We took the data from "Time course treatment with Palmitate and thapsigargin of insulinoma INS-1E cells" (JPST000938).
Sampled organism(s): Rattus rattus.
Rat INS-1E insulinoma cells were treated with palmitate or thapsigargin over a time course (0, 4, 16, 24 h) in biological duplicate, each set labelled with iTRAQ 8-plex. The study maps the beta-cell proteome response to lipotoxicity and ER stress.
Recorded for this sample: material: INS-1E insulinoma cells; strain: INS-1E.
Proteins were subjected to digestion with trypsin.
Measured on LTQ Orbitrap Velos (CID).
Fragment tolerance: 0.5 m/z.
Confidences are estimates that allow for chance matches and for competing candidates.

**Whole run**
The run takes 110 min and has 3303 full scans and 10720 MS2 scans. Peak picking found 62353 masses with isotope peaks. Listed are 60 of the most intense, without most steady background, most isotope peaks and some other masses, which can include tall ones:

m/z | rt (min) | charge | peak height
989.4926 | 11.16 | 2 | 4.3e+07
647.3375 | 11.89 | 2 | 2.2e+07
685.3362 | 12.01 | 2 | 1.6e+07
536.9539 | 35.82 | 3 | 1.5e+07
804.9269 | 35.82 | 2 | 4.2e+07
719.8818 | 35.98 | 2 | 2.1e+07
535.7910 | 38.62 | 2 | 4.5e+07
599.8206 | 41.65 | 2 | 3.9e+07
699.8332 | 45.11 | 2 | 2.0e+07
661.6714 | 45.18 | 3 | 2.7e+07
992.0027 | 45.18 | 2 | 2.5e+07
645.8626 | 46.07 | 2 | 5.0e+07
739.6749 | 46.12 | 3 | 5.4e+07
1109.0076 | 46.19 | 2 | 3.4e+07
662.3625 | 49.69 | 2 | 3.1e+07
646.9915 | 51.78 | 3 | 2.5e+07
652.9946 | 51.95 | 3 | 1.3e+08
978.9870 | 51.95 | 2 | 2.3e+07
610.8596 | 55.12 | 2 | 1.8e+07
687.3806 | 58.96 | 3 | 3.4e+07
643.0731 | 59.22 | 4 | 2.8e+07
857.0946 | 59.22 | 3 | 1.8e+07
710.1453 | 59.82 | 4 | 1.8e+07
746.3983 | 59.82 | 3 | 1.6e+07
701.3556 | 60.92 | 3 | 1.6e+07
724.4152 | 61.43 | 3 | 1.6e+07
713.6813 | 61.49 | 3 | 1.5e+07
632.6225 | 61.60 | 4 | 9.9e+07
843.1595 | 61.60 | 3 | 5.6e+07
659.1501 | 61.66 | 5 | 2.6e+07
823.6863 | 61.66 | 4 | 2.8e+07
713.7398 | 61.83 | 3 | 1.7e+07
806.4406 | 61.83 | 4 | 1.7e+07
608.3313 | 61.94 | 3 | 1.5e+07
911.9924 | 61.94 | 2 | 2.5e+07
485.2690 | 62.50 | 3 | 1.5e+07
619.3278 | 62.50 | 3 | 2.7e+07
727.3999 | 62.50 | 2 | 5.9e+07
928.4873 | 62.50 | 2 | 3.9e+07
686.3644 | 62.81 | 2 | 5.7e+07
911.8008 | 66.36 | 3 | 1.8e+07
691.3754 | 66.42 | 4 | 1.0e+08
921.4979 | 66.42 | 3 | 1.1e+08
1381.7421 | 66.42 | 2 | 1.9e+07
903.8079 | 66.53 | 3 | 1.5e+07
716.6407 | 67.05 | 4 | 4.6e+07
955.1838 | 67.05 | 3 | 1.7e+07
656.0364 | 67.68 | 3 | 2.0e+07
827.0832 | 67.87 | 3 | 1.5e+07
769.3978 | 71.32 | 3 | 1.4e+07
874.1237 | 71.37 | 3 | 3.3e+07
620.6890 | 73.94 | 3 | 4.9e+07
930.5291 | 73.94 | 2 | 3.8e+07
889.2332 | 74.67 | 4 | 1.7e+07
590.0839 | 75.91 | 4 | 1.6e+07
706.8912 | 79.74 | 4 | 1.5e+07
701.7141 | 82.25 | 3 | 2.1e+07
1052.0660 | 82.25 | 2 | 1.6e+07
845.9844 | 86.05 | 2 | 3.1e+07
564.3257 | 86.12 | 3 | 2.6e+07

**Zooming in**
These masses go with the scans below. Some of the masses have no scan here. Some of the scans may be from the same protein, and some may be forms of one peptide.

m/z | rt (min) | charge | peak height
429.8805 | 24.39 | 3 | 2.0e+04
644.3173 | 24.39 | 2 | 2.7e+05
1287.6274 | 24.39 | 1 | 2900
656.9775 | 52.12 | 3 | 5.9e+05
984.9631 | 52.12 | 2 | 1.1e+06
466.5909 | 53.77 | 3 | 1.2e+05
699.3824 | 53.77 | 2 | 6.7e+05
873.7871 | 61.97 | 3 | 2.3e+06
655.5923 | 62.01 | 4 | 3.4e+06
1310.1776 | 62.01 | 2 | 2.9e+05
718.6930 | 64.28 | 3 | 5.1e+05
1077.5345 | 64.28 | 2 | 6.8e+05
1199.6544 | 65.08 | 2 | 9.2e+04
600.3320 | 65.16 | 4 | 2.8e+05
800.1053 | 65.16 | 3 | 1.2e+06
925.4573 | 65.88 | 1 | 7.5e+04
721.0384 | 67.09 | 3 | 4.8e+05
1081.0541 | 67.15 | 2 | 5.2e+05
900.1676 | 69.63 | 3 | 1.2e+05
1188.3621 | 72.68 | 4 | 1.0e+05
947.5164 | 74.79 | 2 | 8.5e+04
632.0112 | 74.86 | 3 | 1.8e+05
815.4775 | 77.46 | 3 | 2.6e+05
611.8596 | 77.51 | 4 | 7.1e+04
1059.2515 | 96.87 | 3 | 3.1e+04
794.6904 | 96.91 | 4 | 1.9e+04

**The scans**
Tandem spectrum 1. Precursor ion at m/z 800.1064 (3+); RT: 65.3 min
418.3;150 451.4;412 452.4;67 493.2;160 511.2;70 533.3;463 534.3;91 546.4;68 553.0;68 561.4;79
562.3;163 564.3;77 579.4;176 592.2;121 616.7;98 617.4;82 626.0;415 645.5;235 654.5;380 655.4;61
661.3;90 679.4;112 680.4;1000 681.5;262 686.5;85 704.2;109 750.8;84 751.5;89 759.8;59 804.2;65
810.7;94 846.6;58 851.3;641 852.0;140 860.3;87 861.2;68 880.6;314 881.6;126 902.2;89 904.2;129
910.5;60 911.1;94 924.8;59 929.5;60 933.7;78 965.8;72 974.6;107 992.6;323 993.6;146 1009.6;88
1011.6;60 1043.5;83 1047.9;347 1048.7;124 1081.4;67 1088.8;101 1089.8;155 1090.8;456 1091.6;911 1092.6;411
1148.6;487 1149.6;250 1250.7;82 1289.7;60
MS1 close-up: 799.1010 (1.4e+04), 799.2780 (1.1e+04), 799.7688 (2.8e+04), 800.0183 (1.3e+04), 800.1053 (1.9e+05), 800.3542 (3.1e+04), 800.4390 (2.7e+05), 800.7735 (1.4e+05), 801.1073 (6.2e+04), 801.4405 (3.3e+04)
Leading candidate: (itraq8)-LDPFSQVGPGSETVTQK(itraq8)
How sure: confident, 99%
Close rivals: n/a
Source protein: Zinc finger protein 638 (Zfp638, A0ABK0LYF2, Rattus norvegicus)
Annotation:
- 451.4: y1
- 579.4: y2
- 680.4: y3
- 880.6: y5
- 1009.6: y6
- 1250.7: y9
- 626.0: y9++
- 654.5: y10++
- 704.2: y11++
- 933.7: y15++
- 418.3: b1
- 533.3: b2
- 992.6: b6
- 1091.6: b7
- 1148.6: b8
- 759.8: b12++
- 810.7: b13++
- 860.3: b14++
- 910.5: b15++
- 561.4: y2-H2O
- 562.3: y2-NH3
- 1289.7: y10-H2O
- 645.5: y10-H2O++
- 686.5: b11-H2O++
- 974.6: b6-H2O or b16++
- 452.4: y1 isotope
- 534.3: b2 isotope
- 681.5: y3 isotope
- 881.6: y5 isotope
- 993.6: b6 isotope
- 1092.6: b7 isotope
- 1149.6: b8 isotope

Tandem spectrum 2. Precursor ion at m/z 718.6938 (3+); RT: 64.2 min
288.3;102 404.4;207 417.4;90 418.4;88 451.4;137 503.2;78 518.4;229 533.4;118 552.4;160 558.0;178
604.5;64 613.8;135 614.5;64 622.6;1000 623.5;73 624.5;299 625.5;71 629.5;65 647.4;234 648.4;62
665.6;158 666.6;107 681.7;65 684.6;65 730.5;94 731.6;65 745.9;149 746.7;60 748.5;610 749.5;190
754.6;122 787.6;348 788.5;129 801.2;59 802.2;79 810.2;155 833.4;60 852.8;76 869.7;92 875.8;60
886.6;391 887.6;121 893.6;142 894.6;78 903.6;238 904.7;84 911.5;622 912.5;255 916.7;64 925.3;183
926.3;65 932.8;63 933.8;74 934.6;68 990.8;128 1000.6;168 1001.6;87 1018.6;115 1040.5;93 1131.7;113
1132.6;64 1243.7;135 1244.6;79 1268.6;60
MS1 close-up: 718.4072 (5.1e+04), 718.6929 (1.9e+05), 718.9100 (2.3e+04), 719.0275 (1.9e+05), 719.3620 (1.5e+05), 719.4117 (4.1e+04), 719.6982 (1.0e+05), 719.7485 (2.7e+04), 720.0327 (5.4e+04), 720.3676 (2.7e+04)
Leading candidate: (itraq8)-VGYYVNNEYTETELR
How sure: confident, 99%
Close rivals: n/a
Source protein: Anti-silencing function 1A histone chaperone (Asf1a, D3ZFM1, Rattus norvegicus)
Annotation:
- 288.3: y2
- 417.4: y3
- 518.4: y4
- 647.4: y5
- 748.5: y6
- 911.5: y7
- 1040.5: y8
- 1268.6: y10
- 684.6: y11++
- 404.4: b1
- 624.5: b3
- 787.6: b4
- 886.6: b5
- 1000.6: b6
- 558.0: b7++
- 1243.7: b8
- 622.6: b8++
- 754.6: b10++
- 869.7: b12++
- 990.8: b14++
- 629.5: y5-H2O
- 730.5: y6-H2O
- 893.6: y7-H2O
- 810.2: b11-H2O++
- 625.5: b3 isotope
- 648.4: y5 isotope
- 749.5: y6 isotope
- 788.5: b4 isotope
- 887.6: b5 isotope
- 894.6: y7-H2O isotope
- 912.5: y7 isotope
- 1001.6: b6 isotope
- 1244.6: b8 isotope

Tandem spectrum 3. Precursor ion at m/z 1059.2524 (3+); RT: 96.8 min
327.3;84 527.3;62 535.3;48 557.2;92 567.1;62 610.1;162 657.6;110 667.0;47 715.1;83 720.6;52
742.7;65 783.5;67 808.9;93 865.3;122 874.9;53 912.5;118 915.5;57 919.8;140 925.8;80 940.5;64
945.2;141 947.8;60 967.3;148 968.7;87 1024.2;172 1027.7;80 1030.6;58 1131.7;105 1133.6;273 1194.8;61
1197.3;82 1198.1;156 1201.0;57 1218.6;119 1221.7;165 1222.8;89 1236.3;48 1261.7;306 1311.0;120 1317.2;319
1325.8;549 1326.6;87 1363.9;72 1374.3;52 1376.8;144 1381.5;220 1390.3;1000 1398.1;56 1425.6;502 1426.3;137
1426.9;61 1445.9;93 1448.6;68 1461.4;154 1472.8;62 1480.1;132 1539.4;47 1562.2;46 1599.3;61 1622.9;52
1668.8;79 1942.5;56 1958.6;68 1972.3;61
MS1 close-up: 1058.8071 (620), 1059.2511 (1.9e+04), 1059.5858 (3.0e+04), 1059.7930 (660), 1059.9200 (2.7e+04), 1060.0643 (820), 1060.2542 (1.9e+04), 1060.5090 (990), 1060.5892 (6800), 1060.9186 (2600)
Leading candidate: (ac)-AAAAAEQQQFYLLLGNLLSPDNVVRK(itraq8)
How sure: fairly confident, 90%
Close rivals: n/a
Source protein: Importin 5 (Ipo5, A0ABK0LAL4, Rattus norvegicus)
Annotation:
- 919.8: y5
- 1131.7: y7
- 1218.6: y8
- 610.1: y8++
- 808.9: y12++
- 865.3: y13++
- 1133.6: y17++
- 1197.3: y18++
- 1425.6: y22++
- 327.3: b4
- 527.3: b6
- 783.5: b8
- 1221.7: b11
- 1426.9: y10-H2O
- 912.5: y14-H2O++
- 1030.6: a10
- 1222.8: b11 isotope

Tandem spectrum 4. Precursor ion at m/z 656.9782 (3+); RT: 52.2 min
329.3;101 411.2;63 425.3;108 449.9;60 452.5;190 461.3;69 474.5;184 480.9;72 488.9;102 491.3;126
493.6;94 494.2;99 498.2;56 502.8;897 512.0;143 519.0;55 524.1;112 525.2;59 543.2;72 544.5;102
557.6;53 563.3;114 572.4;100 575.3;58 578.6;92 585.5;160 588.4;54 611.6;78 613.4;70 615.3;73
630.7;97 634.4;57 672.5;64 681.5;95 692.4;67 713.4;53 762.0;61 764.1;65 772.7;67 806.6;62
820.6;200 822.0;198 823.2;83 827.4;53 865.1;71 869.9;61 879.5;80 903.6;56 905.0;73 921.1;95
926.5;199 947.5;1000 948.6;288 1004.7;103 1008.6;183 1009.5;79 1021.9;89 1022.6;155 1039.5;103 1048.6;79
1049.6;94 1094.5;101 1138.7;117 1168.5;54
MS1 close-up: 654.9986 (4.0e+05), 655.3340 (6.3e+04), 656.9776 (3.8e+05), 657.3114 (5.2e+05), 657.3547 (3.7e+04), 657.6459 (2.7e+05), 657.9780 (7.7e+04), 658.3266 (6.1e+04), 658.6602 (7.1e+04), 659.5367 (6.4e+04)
Leading candidate: (itraq8)-GESGGQTTPYDFYSR
How sure: confident, 99%
Close rivals: n/a
Source protein: Phenazine biosynthesis-like domain-containing protein (Pbld, Q68G31, Rattus norvegicus)
Annotation:
- 425.3: y3
- 572.4: y4
- 947.5: y7
- 474.5: y7++
- 1048.6: y8
- 575.3: y9++
- 491.3: b2
- 692.4: b5
- 820.6: b6
- 461.3: b7++
- 1022.6: b8
- 512.0: b8++
- 903.6: b7-H2O
- 452.5: b7-H2O++
- 502.8: b8-H2O++
- 764.1: b12-H2O++
- 948.6: y7 isotope

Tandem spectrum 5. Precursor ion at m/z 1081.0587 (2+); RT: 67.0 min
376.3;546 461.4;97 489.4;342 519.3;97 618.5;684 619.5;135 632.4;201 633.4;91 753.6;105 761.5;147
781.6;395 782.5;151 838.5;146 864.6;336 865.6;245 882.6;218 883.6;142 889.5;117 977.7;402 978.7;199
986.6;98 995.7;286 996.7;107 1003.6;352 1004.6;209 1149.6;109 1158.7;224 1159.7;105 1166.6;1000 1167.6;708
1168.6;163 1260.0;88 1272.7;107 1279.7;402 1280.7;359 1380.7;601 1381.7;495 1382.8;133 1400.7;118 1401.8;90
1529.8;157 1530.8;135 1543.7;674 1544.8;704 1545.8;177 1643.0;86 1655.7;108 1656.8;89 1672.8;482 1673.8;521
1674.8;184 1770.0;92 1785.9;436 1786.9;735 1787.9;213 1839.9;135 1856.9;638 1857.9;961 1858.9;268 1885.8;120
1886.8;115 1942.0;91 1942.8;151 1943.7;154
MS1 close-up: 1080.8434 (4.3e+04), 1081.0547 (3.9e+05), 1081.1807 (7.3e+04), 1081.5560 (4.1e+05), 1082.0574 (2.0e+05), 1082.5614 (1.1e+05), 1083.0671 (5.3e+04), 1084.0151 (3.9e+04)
Leading candidate: (itraq8)-ALEYTIYNQELNETR
How sure: confident, 99%
Close rivals: n/a
Source protein: Structural maintenance of chromosomes protein 3 (Smc3, P97690, Rattus norvegicus)
Annotation:
- 519.3: y4
- 632.4: y5
- 761.5: y6
- 889.5: y7
- 1003.6: y8
- 1166.6: y9
- 1279.7: y10
- 1380.7: y11
- 1543.7: y12
- 1672.8: y13
- 1785.9: y14
- 376.3: b1
- 489.4: b2
- 618.5: b3
- 781.6: b4
- 882.6: b5
- 995.7: b6
- 1158.7: b7
- 1272.7: b8
- 1400.7: b9
- 1529.8: b10
- 1643.0: b11
- 986.6: y8-NH3
- 1149.6: y9-NH3
- 1655.7: y13-NH3
- 864.6: b5-H2O
- 977.7: b6-H2O
- 461.4: a2
- 619.5: b3 isotope
- 633.4: y5 isotope
- 782.5: b4 isotope
- 883.6: b5 isotope
- 978.7: b6-H2O isotope
- 996.7: b6 isotope
- 1004.6: y8 isotope
- 1159.7: b7 isotope
- 1167.6: y9 isotope
- 1280.7: y10 isotope
- 1381.7: y11 isotope
- 1401.8: b9 isotope
- 1530.8: b10 isotope
- 1544.8: y12 isotope
- 1656.8: y13-NH3 isotope
- 1673.8: y13 isotope

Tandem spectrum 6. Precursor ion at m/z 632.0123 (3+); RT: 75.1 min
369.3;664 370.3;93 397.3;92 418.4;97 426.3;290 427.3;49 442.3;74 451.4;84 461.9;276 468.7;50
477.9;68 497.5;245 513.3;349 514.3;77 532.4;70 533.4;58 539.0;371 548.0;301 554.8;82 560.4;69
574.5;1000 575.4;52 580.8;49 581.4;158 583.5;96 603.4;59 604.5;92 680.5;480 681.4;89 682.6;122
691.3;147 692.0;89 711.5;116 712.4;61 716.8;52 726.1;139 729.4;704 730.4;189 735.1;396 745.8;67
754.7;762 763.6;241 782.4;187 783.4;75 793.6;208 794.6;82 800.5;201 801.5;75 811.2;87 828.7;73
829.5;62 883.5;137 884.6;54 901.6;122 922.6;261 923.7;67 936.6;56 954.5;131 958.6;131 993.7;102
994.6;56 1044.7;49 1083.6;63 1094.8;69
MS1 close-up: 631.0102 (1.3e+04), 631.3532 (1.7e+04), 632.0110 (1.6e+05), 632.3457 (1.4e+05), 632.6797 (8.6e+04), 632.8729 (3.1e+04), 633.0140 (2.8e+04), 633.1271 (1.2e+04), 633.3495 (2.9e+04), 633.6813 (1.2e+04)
Leading candidate: (itraq8)-LYVLEATATDSGPPR
How sure: confident, 99%
Close rivals: n/a
Source protein: Neurobeachin-like 2 (Nbeal2, A0A8I6A0G8, Rattus norvegicus)
Annotation:
- 369.3: y3
- 426.3: y4
- 513.3: y5
- 729.4: y7
- 800.5: y8
- 901.6: y9
- 451.4: y9++
- 418.4: b1
- 581.4: b2
- 680.5: b3
- 793.6: b4
- 922.6: b5
- 993.7: b6
- 1094.8: b7
- 548.0: b7++
- 583.5: b8++
- 691.3: b10++
- 735.1: b11++
- 763.6: b12++
- 711.5: y7-H2O
- 782.4: y8-H2O
- 883.5: y9-H2O
- 442.3: y9-H2O++
- 954.5: y10-H2O
- 477.9: y10-H2O++
- 1083.6: y11-H2O
- 539.0: b7-H2O++
- 574.5: b8-H2O++
- 682.6: b10-H2O++
- 726.1: b11-H2O++
- 754.7: b12-H2O++
- 370.3: y3 isotope
- 427.3: y4 isotope
- 514.3: y5 isotope
- 681.4: b3 isotope
- 730.4: y7 isotope
- 794.6: b4 isotope
- 801.5: y8 isotope
- 884.6: y9-H2O isotope
- 923.7: b5 isotope
- 994.6: b6 isotope

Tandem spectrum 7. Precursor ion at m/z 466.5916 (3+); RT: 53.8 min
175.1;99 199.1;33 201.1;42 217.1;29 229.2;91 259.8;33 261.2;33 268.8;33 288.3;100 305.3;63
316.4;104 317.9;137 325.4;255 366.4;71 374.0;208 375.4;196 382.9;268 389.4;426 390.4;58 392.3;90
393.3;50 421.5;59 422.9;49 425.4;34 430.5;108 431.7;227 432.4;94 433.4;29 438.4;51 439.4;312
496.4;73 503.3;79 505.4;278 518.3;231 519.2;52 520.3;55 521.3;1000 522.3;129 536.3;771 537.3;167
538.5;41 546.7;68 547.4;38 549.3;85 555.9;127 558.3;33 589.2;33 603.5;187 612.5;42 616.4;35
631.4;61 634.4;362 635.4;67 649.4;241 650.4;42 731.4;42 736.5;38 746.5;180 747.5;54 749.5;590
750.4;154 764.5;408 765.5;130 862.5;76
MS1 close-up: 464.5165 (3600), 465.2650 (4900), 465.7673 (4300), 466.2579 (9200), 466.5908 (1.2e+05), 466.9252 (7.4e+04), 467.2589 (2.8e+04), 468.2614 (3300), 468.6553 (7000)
Leading candidate: (itraq8)-SEIDLM(ox)TIR
How sure: confident, 99%
Close rivals: n/a
Source protein: Annexin A10 (Anxa10, A0ABK0L9T9, Rattus norvegicus)
Annotation:
- 175.1: y1
- 288.3: y2
- 389.4: y3
- 536.3: y4
- 268.8: y4++
- 649.4: y5
- 325.4: y5++
- 764.5: y6
- 382.9: y6++
- 439.4: y7++
- 392.3: b1
- 521.3: b2
- 634.4: b3
- 317.9: b3++
- 749.5: b4
- 375.4: b4++
- 862.5: b5
- 431.7: b5++
- 505.4: b6++
- 555.9: b7++
- 612.5: b8++
- 518.3: y4-H2O
- 631.4: y5-H2O
- 316.4: y5-H2O++
- 746.5: y6-H2O
- 430.5: y7-H2O++
- 503.3: b2-H2O
- 616.4: b3-H2O
- 731.4: b4-H2O
- 603.5: b8-H2O++
- 390.4: y3 isotope
- 519.2: y4-H2O isotope
- 522.3: b2 isotope
- 537.3: y4 isotope
- 635.4: b3 isotope
- 650.4: y5 isotope
- 750.4: b4 isotope
- 765.5: y6 isotope

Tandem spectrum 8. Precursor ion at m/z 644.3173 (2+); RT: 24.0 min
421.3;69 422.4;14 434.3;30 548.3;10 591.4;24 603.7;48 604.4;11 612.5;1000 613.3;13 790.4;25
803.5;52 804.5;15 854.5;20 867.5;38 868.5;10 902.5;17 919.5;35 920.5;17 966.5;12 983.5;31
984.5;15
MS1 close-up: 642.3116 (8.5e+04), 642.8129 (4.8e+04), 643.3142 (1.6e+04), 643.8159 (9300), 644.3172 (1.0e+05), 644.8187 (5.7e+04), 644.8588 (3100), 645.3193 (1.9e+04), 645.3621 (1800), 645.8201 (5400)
Leading candidate: (itraq8)-ENGM(ox)DVFR
How sure: fairly confident, 90%
Close rivals: n/a
Source protein: Pyruvate carboxylase, mitochondrial (Pc, P52873, Rattus norvegicus)
Annotation:
- 421.3: y3
- 854.5: y7
- 434.3: b1
- 867.5: b5
- 422.4: y3 isotope
- 868.5: b5 isotope

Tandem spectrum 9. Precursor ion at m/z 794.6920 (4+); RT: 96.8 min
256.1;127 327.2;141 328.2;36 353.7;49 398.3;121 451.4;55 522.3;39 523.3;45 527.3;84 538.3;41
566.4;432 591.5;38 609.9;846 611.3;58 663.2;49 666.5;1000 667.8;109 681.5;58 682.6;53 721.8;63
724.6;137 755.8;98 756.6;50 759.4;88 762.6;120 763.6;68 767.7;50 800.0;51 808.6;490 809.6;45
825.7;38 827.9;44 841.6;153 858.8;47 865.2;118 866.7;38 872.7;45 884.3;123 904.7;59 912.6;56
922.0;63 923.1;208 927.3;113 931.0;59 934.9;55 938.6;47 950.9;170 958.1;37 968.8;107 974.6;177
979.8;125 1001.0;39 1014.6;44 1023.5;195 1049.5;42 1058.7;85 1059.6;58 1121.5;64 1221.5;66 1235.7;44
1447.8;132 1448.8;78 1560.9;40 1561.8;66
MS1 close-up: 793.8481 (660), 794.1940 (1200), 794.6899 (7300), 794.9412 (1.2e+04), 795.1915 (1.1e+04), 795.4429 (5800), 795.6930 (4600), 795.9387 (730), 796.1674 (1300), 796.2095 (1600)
The same neutral mass as scan 3, at another charge and at about the same time. Recurring here: scan 3's b4, b6, b11, y8++, y12++ and y13++.
Leading candidate: (ac)-AAAAAEQQQFYLLLGNLLSPDNVVRK(itraq8)
How sure: confident, 99%
Close rivals: n/a
Source protein: Importin 5 (Ipo5, A0ABK0LAL4, Rattus norvegicus)
Annotation:
- 451.4: y1
- 566.4: y7++
- 609.9: y8++
- 666.5: y9++
- 808.6: y12++
- 865.2: y13++
- 755.8: y17+++
- 841.6: y19+++
- 884.3: y20+++
- 927.3: y21+++
- 950.9: y22+++
- 974.6: y23+++
- 256.1: b3
- 327.2: b4
- 398.3: b5
- 527.3: b6
- 1058.7: b10
- 1221.5: b11
- 667.8: b12++
- 1447.8: b13
- 724.6: b13++
- 1560.9: b14
- 866.7: b16++
- 923.1: b17++
- 979.8: b18++
- 1023.5: b19++
- 1235.7: b23++
- 912.6: y14-H2O++
- 1448.8: b13 isotope

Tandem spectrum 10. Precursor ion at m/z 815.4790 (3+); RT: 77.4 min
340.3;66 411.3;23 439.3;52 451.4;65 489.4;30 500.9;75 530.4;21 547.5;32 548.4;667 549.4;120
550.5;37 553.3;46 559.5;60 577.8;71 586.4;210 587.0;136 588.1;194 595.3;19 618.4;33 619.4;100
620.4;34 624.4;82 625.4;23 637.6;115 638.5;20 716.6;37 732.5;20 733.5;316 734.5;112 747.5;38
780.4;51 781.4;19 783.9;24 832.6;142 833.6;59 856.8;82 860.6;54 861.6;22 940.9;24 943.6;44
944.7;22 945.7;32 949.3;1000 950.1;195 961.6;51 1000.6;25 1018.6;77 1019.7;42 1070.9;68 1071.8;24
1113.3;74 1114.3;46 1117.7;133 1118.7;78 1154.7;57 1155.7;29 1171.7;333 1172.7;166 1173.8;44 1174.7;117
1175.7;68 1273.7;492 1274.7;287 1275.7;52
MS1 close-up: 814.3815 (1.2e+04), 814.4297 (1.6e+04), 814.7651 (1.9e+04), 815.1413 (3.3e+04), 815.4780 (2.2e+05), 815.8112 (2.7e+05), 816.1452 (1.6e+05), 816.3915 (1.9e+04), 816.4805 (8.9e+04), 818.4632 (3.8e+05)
Leading candidate: (itraq8)-AIEEITGVGVPELVNAPK(itraq8)
How sure: confident, 99%
Close rivals: n/a
Source protein: Fanconi anemia group D2 protein homolog (Fancd2, Q6IV68, Rattus norvegicus)
Annotation:
- 451.4: y1
- 548.4: y2
- 619.4: y3
- 733.5: y4
- 832.6: y5
- 945.7: y6
- 1171.7: y8
- 586.4: y8++
- 489.4: b2
- 618.4: b3
- 747.5: b4
- 860.6: b5
- 961.6: b6
- 1018.6: b7
- 1117.7: b8
- 1174.7: b9
- 588.1: b9++
- 1273.7: b10
- 637.6: b10++
- 856.8: b14++
- 949.3: b16++
- 530.4: y2-H2O
- 1154.7: y8-NH3
- 943.6: b6-H2O
- 1000.6: b7-H2O
- 549.4: y2 isotope
- 620.4: y3 isotope
- 734.5: y4 isotope
- 833.6: y5 isotope
- 861.6: b5 isotope
- 944.7: b6-H2O isotope
- 1019.7: b7 isotope
- 1118.7: b8 isotope
- 1155.7: y8-NH3 isotope
- 1172.7: y8 isotope
- 1175.7: b9 isotope
- 1274.7: b10 isotope

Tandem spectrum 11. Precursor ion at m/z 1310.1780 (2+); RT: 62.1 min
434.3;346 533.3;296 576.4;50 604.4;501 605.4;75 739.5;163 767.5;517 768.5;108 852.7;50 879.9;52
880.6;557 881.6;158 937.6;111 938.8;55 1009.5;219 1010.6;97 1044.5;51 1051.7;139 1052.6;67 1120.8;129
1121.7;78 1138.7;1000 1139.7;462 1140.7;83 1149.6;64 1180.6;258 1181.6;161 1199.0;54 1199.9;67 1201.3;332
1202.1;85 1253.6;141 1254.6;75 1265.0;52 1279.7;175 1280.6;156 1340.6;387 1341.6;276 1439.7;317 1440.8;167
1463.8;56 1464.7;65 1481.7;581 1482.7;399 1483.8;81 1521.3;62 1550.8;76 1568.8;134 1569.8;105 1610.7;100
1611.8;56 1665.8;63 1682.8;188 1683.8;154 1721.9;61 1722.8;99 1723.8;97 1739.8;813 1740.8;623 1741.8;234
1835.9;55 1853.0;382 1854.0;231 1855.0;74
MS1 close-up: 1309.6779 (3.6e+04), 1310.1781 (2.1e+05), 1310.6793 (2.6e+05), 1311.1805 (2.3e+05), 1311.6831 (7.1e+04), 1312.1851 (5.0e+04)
Leading candidate: (itraq8)-EVAYLGNEVSDEEC(cam)LK(itraq8)R
How sure: confident, 99%
Close rivals: n/a
Source protein: N-acylneuraminate cytidylyltransferase (Cmas, P69060, Rattus norvegicus)
Annotation:
- 880.6: y4
- 1009.5: y5
- 1138.7: y6
- 1253.6: y7
- 1340.6: y8
- 1439.7: y9
- 1568.8: y10
- 1682.8: y11
- 1739.8: y12
- 1853.0: y13
- 434.3: b1
- 533.3: b2
- 604.4: b3
- 767.5: b4
- 937.6: b6
- 1051.7: b7
- 1180.6: b8
- 1279.7: b9
- 1481.7: b11
- 1610.7: b12
- 1550.8: y10-H2O
- 1665.8: y11-NH3
- 1835.9: y13-NH3
- 1463.8: b11-H2O
- 1464.7: b11-NH3
- 576.4: a3
- 739.5: a4
- 1722.8: b13-NH3 or y12-NH3
- 605.4: b3 isotope
- 768.5: b4 isotope
- 881.6: y4 isotope
- 938.8: b6 isotope
- 1010.6: y5 isotope
- 1052.6: b7 isotope
- 1139.7: y6 isotope
- 1181.6: b8 isotope
- 1254.6: y7 isotope
- 1280.6: b9 isotope
- 1341.6: y8 isotope
- 1440.8: y9 isotope
- 1482.7: b11 isotope
- 1569.8: y10 isotope
- 1611.8: b12 isotope
- 1683.8: y11 isotope
- 1740.8: y12 isotope
- 1854.0: y13 isotope

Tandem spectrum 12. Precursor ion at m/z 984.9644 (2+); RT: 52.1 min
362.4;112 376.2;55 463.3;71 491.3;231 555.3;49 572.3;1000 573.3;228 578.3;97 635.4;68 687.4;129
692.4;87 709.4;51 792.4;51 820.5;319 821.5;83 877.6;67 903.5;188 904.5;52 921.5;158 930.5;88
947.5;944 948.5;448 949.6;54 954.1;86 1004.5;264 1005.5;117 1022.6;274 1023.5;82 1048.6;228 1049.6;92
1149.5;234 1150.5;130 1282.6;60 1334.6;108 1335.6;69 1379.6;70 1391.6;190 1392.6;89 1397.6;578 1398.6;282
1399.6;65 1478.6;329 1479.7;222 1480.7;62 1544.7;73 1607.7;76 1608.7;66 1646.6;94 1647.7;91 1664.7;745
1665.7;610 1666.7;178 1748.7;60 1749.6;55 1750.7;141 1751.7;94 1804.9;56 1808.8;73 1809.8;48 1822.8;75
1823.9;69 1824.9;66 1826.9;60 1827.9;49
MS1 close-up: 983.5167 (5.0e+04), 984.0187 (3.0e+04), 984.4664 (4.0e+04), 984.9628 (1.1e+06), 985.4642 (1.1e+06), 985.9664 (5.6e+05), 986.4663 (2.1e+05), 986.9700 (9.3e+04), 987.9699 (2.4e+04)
Same neutral mass as scan 4, in a different charge state and at about the same time. Recurring here: scan 4's b2, b5, b6, b8, y4, y7 and y8.
Leading candidate: (itraq8)-GESGGQTTPYDFYSR
How sure: confident, 99%
Close rivals: n/a
Source protein: Phenazine biosynthesis-like domain-containing protein (Pbld, Q68G31, Rattus norvegicus)
Annotation:
- 572.3: y4
- 687.4: y5
- 947.5: y7
- 1048.6: y8
- 1149.5: y9
- 1334.6: y11
- 1391.6: y12
- 1478.6: y13
- 1607.7: y14
- 362.4: b1
- 491.3: b2
- 578.3: b3
- 635.4: b4
- 692.4: b5
- 820.5: b6
- 921.5: b7
- 1022.6: b8
- 1282.6: b10
- 1397.6: b11
- 1544.7: b12
- 555.3: y4-NH3
- 930.5: y7-NH3
- 903.5: b7-H2O
- 1004.5: b8-H2O
- 1379.6: b11-H2O
- 463.3: a2
- 792.4: a6
- 573.3: y4 isotope
- 821.5: b6 isotope
- 948.5: y7 isotope
- 1023.5: b8 isotope
- 1049.6: y8 isotope
- 1150.5: y9 isotope
- 1335.6: y11 isotope
- 1392.6: y12 isotope
- 1398.6: b11 isotope
- 1479.7: y13 isotope
- 1608.7: y14 isotope

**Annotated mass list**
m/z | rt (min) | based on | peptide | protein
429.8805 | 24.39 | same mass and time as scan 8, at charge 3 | (itraq8)-ENGM(ox)DVFR | Pc
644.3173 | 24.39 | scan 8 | (itraq8)-ENGM(ox)DVFR | Pc
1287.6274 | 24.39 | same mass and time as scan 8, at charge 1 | (itraq8)-ENGM(ox)DVFR | Pc
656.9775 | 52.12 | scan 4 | (itraq8)-GESGGQTTPYDFYSR | Pbld
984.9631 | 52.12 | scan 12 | (itraq8)-GESGGQTTPYDFYSR | Pbld
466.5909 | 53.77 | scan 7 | (itraq8)-SEIDLM(ox)TIR | Anxa10
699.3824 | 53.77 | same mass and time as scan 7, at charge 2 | (itraq8)-SEIDLM(ox)TIR | Anxa10
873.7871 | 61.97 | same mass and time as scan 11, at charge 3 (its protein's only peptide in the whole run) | (itraq8)-EVAYLGNEVSDEEC(cam)LK(itraq8)R | Cmas (rests on one peptide)
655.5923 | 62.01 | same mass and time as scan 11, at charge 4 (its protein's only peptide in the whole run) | (itraq8)-EVAYLGNEVSDEEC(cam)LK(itraq8)R | Cmas (rests on one peptide)
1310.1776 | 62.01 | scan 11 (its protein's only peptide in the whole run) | (itraq8)-EVAYLGNEVSDEEC(cam)LK(itraq8)R | Cmas (rests on one peptide)
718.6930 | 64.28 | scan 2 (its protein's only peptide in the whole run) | (itraq8)-VGYYVNNEYTETELR | Asf1a (rests on one peptide)
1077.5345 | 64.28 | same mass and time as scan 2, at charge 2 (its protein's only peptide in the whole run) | (itraq8)-VGYYVNNEYTETELR | Asf1a (rests on one peptide)
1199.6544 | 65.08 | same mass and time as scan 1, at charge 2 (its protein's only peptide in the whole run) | (itraq8)-LDPFSQVGPGSETVTQK(itraq8) | Zfp638 (rests on one peptide)
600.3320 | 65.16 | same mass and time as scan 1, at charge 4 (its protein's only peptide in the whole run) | (itraq8)-LDPFSQVGPGSETVTQK(itraq8) | Zfp638 (rests on one peptide)
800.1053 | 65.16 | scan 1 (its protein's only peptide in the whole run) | (itraq8)-LDPFSQVGPGSETVTQK(itraq8) | Zfp638 (rests on one peptide)
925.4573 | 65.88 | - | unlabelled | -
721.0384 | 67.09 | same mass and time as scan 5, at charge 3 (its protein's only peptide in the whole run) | (itraq8)-ALEYTIYNQELNETR | Smc3 (rests on one peptide)
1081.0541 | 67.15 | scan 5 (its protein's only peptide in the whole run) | (itraq8)-ALEYTIYNQELNETR | Smc3 (rests on one peptide)
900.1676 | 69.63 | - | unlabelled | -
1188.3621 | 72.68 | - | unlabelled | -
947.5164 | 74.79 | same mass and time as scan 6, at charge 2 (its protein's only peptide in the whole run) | (itraq8)-LYVLEATATDSGPPR | Nbeal2 (rests on one peptide)
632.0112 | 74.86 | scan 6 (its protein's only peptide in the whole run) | (itraq8)-LYVLEATATDSGPPR | Nbeal2 (rests on one peptide)
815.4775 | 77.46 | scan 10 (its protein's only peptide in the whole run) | (itraq8)-AIEEITGVGVPELVNAPK(itraq8) | Fancd2 (rests on one peptide)
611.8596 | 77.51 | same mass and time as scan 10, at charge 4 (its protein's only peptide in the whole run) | (itraq8)-AIEEITGVGVPELVNAPK(itraq8) | Fancd2 (rests on one peptide)
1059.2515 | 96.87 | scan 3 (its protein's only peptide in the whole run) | (ac)-AAAAAEQQQFYLLLGNLLSPDNVVRK(itraq8) | Ipo5 (rests on one peptide)
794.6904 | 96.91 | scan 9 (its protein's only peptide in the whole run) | (ac)-AAAAAEQQQFYLLLGNLLSPDNVVRK(itraq8) | Ipo5 (rests on one peptide)